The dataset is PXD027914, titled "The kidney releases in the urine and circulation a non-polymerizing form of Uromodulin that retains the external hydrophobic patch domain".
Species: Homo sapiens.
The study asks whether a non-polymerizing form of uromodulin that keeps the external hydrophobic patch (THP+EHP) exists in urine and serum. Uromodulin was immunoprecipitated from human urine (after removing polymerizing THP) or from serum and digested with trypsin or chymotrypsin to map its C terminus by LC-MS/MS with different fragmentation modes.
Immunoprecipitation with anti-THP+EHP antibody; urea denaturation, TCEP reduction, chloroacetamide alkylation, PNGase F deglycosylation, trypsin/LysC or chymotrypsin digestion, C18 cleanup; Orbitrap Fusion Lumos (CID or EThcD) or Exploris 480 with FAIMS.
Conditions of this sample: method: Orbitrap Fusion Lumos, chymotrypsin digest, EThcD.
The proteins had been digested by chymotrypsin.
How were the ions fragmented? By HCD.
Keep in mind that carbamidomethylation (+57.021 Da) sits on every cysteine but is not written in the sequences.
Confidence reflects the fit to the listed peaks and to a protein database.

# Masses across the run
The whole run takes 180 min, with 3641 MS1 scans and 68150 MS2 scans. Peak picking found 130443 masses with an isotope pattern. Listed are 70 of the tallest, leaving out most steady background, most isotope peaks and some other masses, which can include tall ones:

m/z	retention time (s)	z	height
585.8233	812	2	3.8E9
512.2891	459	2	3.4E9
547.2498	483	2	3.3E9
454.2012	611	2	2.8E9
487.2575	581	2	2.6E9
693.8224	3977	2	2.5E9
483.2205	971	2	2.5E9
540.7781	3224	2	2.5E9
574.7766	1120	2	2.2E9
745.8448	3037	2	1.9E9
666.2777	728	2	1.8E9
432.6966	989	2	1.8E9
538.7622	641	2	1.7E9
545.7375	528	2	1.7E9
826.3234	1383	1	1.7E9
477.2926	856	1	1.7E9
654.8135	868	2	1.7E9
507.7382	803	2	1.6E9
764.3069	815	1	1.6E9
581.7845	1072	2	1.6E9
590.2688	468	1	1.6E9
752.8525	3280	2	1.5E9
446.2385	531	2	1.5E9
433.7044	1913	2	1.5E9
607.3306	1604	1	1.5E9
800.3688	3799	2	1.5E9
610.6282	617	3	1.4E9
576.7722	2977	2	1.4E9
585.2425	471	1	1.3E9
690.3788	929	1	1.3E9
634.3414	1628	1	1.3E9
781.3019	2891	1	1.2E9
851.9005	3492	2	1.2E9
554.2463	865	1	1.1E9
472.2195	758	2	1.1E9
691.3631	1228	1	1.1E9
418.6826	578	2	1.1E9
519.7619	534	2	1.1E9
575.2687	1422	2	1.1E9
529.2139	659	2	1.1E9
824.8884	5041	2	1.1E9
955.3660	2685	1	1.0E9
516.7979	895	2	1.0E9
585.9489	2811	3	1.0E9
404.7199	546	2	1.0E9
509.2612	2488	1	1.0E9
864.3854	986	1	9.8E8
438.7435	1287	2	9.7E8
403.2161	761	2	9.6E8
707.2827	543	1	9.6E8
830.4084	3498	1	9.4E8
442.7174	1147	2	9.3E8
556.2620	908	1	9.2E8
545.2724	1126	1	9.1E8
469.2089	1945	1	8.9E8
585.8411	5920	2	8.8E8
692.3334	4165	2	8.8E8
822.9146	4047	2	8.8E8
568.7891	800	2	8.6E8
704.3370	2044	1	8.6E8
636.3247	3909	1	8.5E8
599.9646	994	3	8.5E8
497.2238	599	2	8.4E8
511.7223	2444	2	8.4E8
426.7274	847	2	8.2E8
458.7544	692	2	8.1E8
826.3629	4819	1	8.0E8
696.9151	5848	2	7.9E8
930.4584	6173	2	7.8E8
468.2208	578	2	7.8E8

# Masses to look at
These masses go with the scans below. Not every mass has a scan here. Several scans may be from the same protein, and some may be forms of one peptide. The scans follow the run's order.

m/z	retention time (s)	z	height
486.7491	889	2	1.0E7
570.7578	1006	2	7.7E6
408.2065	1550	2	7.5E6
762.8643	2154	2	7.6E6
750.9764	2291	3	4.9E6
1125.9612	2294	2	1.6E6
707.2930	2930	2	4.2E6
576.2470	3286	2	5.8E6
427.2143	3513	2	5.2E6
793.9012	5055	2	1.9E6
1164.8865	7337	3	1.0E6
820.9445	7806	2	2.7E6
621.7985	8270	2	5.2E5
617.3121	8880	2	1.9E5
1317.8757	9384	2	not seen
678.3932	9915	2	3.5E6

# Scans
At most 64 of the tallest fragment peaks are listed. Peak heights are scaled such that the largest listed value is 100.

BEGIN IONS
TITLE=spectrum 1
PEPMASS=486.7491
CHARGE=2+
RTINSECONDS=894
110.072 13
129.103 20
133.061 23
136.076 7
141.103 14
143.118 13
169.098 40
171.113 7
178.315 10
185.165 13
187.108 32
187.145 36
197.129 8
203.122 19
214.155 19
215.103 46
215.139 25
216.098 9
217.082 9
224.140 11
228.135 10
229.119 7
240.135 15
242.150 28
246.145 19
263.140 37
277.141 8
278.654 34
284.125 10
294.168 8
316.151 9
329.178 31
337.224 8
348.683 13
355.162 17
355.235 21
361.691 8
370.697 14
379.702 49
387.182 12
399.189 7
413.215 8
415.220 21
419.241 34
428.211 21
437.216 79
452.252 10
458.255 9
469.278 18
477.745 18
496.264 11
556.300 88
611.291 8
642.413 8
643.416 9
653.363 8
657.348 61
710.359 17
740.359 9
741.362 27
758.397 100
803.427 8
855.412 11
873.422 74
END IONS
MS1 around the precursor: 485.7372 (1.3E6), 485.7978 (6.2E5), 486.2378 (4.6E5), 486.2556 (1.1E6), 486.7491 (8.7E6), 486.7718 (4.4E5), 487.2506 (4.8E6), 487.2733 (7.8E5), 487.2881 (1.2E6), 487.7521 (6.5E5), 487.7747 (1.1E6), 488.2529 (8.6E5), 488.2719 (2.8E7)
Match: VN[Deamidated]TTHRPF (prob. 99%)
Fragment matches:
ion	m/z
y2	263.140
y3	419.241
y4	556.300
y4++	278.654
y5	657.348
y5++	329.178
y6	758.397
y6++	379.702
y7	873.422
y7++	437.216
b2	215.103
b3	316.151
b6	710.359
y6-H2O++	370.697
y7-H2O	855.412
y7-H2O++	428.211
b4-H2O	399.189
a2	187.108
p-H2O++	477.745
N[Deamidated]T internal	217.082
HR internal	294.168
TTHR internal	496.264
immonium H	110.072

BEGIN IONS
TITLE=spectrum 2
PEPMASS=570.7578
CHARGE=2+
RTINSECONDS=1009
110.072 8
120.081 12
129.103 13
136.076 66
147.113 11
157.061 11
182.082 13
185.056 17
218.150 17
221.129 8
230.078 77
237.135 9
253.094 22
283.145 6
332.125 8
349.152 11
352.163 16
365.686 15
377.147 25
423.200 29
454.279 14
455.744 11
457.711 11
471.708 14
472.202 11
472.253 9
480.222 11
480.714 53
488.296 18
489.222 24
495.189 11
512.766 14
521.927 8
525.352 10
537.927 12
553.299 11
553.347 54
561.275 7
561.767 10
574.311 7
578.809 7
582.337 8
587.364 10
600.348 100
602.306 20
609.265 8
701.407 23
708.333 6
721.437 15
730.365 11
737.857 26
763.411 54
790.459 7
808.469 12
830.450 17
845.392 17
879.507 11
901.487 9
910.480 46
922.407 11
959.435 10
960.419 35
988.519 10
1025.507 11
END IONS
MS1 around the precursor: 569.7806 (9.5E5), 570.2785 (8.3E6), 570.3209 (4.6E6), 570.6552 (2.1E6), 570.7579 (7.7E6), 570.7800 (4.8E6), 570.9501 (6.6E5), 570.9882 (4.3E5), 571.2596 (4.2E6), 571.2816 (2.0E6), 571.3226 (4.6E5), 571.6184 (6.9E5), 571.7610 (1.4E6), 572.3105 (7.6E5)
Match: DHVHLQDNY (prob. 95%)
Fragment matches:
ion	m/z
y1	182.082
b2	253.094
b3	352.163
b4	489.222
b5	602.306
b6	730.365
b6++	365.686
b7	845.392
b7++	423.200
b8	959.435
b8++	480.222
b8-NH3++	471.708
a5	574.311
immonium H	110.072
immonium Y	136.076

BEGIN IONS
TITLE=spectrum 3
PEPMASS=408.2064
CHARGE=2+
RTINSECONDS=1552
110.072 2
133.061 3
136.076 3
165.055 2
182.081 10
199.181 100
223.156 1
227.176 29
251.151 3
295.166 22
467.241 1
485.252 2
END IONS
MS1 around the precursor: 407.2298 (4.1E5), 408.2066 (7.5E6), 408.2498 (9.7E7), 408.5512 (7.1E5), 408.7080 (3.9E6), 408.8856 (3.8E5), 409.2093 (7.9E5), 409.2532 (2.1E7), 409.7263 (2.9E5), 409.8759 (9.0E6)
Match: HLSFPTN (prob. 75%)
Fragment matches:
ion	m/z
y1	133.061
b2	251.151
b4	485.252
b4-H2O	467.241
a2	223.156
immonium H	110.072

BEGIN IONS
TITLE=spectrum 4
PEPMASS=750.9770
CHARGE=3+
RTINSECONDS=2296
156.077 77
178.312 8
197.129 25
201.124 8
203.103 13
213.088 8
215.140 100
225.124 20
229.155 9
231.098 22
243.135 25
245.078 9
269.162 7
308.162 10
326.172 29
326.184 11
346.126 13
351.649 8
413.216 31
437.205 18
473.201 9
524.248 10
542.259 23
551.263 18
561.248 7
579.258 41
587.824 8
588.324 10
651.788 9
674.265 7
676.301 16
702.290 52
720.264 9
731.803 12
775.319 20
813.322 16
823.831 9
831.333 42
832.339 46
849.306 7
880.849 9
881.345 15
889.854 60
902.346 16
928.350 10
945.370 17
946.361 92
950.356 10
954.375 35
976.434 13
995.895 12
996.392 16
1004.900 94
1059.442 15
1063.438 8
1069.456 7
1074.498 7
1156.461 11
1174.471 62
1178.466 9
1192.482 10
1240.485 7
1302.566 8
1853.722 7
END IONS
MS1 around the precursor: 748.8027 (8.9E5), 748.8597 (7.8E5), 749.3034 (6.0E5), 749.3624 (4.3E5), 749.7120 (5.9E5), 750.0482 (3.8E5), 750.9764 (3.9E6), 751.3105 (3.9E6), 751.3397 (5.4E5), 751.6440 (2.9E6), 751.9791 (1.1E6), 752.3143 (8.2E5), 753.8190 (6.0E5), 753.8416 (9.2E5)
Match: ELTEDNSCKDIDECESGIH (prob. 99%)
Fragment matches:
ion	m/z
y1	156.077
y2	269.162
y3	326.184
y4	413.216
y5	542.259
y6++	351.649
y7	831.333
y8	946.361
y9	1059.442
y10	1174.471
y11	1302.566
y11++	651.788
y12++	731.803
y14++	832.339
y15++	889.854
y16++	954.375
y17++	1004.900
b2	243.135
b6	702.290
b10	1192.482
b13++	775.319
y5-H2O	524.248
y7-H2O	813.322
y8-H2O	928.350
y10-H2O	1156.461
y14-NH3++	823.831
y15-H2O++	880.849
y15-NH3++	881.345
y16-H2O++	945.370
y17-H2O++	995.895
y17-NH3++	996.392
b2-H2O	225.124
b3-H2O	326.172
a2	215.140
TE-CO internal	203.103
TE-H2O internal	213.088
TE internal	231.098
ED internal	245.078
TED internal	346.126

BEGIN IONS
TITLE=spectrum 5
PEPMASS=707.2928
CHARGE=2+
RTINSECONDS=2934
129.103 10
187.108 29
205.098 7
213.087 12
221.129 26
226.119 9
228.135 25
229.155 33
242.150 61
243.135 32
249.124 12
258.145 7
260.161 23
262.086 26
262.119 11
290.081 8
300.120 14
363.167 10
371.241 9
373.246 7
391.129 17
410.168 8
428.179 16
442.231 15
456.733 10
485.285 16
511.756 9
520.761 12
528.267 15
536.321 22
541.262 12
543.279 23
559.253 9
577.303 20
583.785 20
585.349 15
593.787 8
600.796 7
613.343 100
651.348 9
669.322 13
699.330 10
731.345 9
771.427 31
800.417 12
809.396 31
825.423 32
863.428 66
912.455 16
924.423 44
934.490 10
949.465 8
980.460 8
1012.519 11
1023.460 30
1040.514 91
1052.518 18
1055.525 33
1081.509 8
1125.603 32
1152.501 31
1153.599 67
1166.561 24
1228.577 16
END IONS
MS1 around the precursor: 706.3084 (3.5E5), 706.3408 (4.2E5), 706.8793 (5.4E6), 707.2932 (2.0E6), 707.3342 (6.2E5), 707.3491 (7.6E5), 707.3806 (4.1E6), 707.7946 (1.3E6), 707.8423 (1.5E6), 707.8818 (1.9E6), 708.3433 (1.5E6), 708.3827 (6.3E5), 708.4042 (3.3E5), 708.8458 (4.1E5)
Match: TCECPDDFRTL (prob. 99%)
Fragment matches:
ion	m/z
y4	536.321
y5	651.348
y7	863.428
y8	1023.460
y9	1152.501
b2	262.086
b3	391.129
y3-H2O	371.241
Probably mixed in: RTLNQPDSQLQL [z=2] - y2 260.161, y3 373.246, b4 485.285, b5 613.343, y7 800.417, b7 825.423, b8 912.455, b9 1040.514, b10 1153.599

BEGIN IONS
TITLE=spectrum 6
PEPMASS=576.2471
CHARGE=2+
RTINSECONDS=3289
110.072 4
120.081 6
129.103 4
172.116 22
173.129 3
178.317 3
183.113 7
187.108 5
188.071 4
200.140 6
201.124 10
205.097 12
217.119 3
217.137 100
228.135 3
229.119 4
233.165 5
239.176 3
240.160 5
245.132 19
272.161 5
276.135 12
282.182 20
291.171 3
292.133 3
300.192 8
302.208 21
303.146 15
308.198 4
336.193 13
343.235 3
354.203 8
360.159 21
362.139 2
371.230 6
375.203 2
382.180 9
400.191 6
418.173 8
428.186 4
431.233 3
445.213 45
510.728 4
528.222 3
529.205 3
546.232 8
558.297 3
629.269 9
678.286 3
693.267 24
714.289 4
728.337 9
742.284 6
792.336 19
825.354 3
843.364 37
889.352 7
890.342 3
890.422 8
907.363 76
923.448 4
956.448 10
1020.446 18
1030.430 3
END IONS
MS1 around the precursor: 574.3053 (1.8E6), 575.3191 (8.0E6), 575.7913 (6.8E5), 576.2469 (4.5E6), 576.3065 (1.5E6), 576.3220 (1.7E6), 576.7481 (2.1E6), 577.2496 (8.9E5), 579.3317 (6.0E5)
Match: no peptide assigned

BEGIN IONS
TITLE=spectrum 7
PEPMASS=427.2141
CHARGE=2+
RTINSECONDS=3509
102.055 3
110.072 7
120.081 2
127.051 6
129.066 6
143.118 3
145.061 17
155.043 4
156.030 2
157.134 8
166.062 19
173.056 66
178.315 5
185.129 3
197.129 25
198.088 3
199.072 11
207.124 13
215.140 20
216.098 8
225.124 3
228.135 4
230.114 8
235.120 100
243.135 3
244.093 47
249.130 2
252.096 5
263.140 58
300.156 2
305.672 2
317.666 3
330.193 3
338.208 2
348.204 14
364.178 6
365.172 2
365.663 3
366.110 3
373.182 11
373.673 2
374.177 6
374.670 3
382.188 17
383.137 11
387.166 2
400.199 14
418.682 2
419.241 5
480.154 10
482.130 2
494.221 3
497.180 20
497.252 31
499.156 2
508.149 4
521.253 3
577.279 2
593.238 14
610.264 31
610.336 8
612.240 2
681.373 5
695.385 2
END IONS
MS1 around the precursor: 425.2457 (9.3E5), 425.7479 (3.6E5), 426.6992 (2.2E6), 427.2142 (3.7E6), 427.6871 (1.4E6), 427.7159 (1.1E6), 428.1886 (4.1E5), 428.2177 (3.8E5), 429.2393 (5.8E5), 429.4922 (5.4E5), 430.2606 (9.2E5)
Match: DGALPHPF (prob. 99%)
Fragment matches:
ion	m/z
y2	263.140
y3	400.199
y4	497.252
y4++	249.130
y5	610.336
y5++	305.672
y6	681.373
b2	173.056
b3	244.093
y3-H2O	382.188
b2-H2O	155.043
a2	145.061
a3	216.098
LPH internal	348.204
ALPH internal	419.241
immonium H	110.072
immonium F	120.081

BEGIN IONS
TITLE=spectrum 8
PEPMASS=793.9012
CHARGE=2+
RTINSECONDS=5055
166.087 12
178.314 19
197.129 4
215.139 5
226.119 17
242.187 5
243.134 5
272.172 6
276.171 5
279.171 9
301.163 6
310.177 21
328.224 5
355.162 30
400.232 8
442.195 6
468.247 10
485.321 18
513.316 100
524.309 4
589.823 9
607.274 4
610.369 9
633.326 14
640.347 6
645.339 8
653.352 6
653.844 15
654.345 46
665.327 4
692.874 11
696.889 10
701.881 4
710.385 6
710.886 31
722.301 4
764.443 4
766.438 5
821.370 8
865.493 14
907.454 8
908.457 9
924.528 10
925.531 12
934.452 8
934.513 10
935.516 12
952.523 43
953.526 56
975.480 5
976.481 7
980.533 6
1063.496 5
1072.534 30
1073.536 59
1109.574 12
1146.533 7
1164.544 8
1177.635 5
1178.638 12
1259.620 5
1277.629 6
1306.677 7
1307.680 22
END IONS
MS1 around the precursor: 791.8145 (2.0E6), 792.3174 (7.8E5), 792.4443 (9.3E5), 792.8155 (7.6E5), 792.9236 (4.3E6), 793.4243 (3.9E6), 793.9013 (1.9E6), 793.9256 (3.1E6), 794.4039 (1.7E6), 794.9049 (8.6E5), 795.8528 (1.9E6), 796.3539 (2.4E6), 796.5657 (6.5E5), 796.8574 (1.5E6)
Match: SDFKEDVIETIKY (prob. 99%)
Fragment matches:
ion	m/z
y2	310.177
y4	524.309
y5	653.352
y6	766.438
y8	980.533
y9	1109.574
y11++	692.874
b5	607.274
b6	722.301
b7	821.370
b8	934.452
b9	1063.496
b10	1164.544
b11	1277.629
b10-H2O	1146.533
b11-H2O	1259.620

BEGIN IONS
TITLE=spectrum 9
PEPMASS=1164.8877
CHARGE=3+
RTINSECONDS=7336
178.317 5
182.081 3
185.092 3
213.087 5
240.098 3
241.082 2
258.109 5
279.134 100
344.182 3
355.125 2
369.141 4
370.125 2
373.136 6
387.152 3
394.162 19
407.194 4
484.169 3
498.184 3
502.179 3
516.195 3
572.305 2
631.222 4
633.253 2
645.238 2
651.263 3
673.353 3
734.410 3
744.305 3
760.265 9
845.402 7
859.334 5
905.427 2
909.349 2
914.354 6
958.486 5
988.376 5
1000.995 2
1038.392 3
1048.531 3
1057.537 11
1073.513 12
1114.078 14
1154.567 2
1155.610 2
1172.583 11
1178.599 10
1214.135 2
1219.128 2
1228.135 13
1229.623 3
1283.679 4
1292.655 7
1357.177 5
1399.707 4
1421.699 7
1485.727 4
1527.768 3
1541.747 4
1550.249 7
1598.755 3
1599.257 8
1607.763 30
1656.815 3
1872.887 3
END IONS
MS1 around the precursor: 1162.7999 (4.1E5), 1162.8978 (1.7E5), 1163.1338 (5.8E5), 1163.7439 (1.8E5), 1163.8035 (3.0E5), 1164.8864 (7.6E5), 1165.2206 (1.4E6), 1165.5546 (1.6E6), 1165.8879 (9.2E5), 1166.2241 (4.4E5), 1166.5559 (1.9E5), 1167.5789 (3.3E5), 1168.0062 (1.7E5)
Match: VKSQETGDLDVGGLQETDKIIEVEEEQEDPY (prob. 99%)
Fragment matches:
ion	m/z
y1	182.081
y2	279.134
y3	394.162
y5	651.263
y7	909.349
y8	1038.392
b5	572.305
b6	673.353
b8	845.402
b9	958.486
b10	1073.513
b11	1172.583
b14	1399.707
b15	1527.768
b16	1656.815
b18	1872.887
b19++	1000.995
b20++	1057.537
b21++	1114.078
b22++	1178.599
b23++	1228.135
b24++	1292.655
b25++	1357.177
b26++	1421.699
b27++	1485.727
b28++	1550.249
b29++	1607.763
y5-H2O	633.253
b11-H2O	1154.567
b20-H2O++	1048.531
b23-H2O++	1219.128
b28-NH3++	1541.747
b29-H2O++	1598.755
b29-NH3++	1599.257
DP-CO internal	185.092
DP internal	213.087
QE-H2O internal	240.098
QE internal	258.109
QED-H2O internal	355.125
EEQ-H2O internal	369.141
QED internal	373.136
EEQ internal	387.152
EQED internal	502.179
EEEQ internal	516.195

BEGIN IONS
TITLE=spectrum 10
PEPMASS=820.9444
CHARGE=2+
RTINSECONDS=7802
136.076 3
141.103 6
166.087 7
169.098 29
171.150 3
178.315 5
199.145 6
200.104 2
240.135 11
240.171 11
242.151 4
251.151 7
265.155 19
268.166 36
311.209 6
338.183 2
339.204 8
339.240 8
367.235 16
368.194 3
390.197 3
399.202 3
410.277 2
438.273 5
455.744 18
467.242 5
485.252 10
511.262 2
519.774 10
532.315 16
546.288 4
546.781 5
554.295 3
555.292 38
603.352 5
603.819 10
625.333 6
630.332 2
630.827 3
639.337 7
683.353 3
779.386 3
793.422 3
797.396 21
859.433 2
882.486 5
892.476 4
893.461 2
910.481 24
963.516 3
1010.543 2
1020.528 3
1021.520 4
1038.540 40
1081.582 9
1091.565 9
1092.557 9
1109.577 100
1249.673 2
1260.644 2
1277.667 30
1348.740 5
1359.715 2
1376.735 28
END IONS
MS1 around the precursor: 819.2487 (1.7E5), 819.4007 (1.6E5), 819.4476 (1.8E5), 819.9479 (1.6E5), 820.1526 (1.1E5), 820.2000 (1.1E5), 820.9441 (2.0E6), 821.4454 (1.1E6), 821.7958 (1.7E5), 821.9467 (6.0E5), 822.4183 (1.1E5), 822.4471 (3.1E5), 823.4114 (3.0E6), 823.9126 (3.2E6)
Match: HLSFPTNIQAPAVVF (prob. 99%)
Fragment matches:
ion	m/z
y1	166.087
y2	265.155
y5	532.315
y6	603.352
b2	251.151
b3	338.183
b4	485.252
b6	683.353
b7	797.396
b7++	399.202
b8	910.481
b8++	455.744
b9	1038.540
b9++	519.774
b10	1109.577
b10++	555.292
b11++	603.819
b12	1277.667
b12++	639.337
b13	1376.735
b4-H2O	467.242
b7-H2O	779.386
b7-H2O++	390.197
b8-H2O	892.476
b8-NH3	893.461
b9-H2O	1020.528
b9-NH3	1021.520
b9-NH3++	511.262
b10-H2O	1091.565
b10-NH3	1092.557
b10-H2O++	546.288
b10-NH3++	546.781
b12-NH3	1260.644
b12-H2O++	630.332
b12-NH3++	630.827
b13-NH3	1359.715
a8	882.486
a9	1010.543
a10	1081.582
a12	1249.673
a13	1348.740
AP-CO internal	141.103
AP internal	169.098
VV-CO internal	171.150
VV internal	199.145
QA internal	200.104
APA internal	240.135
IQ internal	242.151
PAV internal	268.166
APAV internal	339.204
PAVV internal	367.235
QAPA internal	368.194
PTNIQ internal	554.295
PTNIQA internal	625.333

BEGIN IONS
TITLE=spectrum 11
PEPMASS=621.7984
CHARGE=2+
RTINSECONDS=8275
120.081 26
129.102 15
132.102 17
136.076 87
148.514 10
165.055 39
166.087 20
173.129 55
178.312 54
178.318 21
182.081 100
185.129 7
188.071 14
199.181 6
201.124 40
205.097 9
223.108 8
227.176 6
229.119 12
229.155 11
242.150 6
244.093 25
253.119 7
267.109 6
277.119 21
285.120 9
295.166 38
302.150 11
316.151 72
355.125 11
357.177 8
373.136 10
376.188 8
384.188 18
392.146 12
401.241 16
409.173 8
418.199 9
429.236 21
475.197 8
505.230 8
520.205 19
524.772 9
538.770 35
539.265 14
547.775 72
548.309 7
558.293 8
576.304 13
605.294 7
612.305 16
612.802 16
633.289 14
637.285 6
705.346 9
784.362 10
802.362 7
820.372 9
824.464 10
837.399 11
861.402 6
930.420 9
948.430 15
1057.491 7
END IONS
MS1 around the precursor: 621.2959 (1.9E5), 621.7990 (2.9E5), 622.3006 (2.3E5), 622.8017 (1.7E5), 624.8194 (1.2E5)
Match: SLDIFEDQLY (prob. 99%)
Fragment matches:
ion	m/z
y1	182.081
y2	295.166
b2	201.124
b3	316.151
b4	429.236
b5	576.304
b6	705.346
b7	820.372
b8	948.430
b5-H2O	558.293
b7-H2O	802.362
b8-H2O	930.420
a2	173.129
a4	401.241
a5	548.309
LD internal	229.119
QL internal	242.150
DQ internal	244.093
FE internal	277.119
EDQ-H2O internal	355.125
DQL internal	357.177
EDQ internal	373.136
DIF internal	376.188
FED internal	392.146
DIFE internal	505.230
FEDQ internal	520.205
immonium F	120.081
immonium Y	136.076

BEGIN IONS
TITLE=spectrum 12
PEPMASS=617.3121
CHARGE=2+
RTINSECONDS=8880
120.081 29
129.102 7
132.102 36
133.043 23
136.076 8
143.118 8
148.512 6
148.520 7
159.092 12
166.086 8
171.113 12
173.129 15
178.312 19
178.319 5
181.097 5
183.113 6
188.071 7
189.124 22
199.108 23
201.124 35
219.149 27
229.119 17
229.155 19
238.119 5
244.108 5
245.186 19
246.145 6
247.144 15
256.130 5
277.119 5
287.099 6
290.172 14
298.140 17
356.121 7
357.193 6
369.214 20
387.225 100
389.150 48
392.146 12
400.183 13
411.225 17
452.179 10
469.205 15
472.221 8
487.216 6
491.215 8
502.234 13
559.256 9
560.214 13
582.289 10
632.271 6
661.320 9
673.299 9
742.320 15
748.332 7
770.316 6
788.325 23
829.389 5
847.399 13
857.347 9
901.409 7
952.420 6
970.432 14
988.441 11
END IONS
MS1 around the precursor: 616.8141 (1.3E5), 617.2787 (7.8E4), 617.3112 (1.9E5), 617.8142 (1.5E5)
Match: VFEDLGWPTGL (prob. 99%)
Fragment matches:
ion	m/z
y1	132.102
y2	189.124
y3	290.172
y4	387.225
b2	247.144
b4	491.215
b6	661.320
b7	847.399
y2-H2O	171.113
y4-H2O	369.214
b7-H2O	829.389
a2	219.149
PTG-H2O internal	238.119
PTG internal	256.130
LGW internal	357.193
FED internal	392.146
DLGW internal	472.221
immonium F	120.081
immonium W	159.092

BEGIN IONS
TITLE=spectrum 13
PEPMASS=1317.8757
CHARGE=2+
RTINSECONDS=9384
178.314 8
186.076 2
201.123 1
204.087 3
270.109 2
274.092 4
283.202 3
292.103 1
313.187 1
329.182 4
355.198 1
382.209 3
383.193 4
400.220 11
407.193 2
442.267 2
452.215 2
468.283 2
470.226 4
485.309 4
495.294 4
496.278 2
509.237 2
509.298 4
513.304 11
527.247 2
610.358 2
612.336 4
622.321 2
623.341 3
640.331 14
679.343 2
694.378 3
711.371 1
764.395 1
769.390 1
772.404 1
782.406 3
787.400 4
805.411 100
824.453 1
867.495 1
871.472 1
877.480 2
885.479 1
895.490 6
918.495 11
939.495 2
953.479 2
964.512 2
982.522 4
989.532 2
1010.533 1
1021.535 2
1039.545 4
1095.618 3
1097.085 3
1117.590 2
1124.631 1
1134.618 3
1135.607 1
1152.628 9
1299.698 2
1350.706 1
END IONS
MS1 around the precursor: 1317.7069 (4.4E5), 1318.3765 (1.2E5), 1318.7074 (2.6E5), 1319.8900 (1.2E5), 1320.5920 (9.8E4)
Match: no peptide assigned

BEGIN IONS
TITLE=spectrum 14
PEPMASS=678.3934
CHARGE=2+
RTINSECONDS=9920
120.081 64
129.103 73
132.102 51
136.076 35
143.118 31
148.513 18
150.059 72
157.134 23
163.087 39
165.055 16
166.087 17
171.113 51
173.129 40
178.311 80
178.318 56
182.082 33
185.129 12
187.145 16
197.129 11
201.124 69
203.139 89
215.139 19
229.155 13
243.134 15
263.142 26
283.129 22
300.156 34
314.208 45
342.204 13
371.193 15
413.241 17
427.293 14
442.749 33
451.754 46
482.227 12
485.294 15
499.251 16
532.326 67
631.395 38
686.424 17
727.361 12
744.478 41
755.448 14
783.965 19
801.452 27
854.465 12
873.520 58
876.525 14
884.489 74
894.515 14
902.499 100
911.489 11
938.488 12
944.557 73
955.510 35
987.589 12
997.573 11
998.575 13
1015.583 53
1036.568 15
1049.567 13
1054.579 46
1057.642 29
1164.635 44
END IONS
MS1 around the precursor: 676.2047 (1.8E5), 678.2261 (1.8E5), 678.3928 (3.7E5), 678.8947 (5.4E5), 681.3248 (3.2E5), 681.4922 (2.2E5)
Match: SLILEGLDNVVAL (prob. 99%)
Fragment matches:
ion	m/z
y1	132.102
y2	203.139
b2	201.124
b3	314.208
b4	427.293
b9	955.510
b10	1054.579
y2-H2O	185.129
y9-H2O	911.489
b9-NH3	938.488
b10-H2O	1036.568
a2	173.129
LEG internal	300.156
ILEG internal	413.241

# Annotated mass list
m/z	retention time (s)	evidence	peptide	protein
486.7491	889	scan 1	VN[Deamidated]TTHRPF	LRP2
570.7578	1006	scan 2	DHVHLQDNY	PLXDC2
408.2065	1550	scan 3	HLSFPTN (uncertain)	FBLN1, if the peptide is right
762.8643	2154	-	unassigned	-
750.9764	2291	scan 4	ELTEDNSCKDIDECESGIH	FBLN1 (or a close relative)
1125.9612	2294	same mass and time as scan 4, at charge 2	ELTEDNSCKDIDECESGIH	FBLN1 (or a close relative)
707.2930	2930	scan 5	TCECPDDFRTL	LRP2
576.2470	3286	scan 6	unassigned	-
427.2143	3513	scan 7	DGALPHPF	LRP2
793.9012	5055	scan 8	SDFKEDVIETIKY	LRP2
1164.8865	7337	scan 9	VKSQETGDLDVGGLQETDKIIEVEEEQEDPY	FBLN1 (or a close relative)
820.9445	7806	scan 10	HLSFPTNIQAPAVVF	FBLN1
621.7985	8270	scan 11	SLDIFEDQLY	LRP2
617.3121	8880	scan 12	VFEDLGWPTGL	LRP2
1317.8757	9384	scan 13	unassigned	-
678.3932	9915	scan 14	SLILEGLDNVVAL	LRP2

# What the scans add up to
- Scans 1, 5, 7, 8, 11, 12 and 14: 7 peptides of Low-density lipoprotein receptor-related protein 2 (LRP2, P98164). These scans cover residues 3220-3232, 3404-3411, 3445-3452, 3490-3500, 4224-4234, 4247-4259 and 4276-4285 of its 4655 residues.
- Scans 4, 9 and 10: 3 peptides of Isoform C of Fibulin-1 (FBLN1, P23142-4). These scans cover residues 145-175, 253-271 and 590-604 of its 683 residues. 2 of the peptides could also come from a close relative. Scan 3 may belong here too.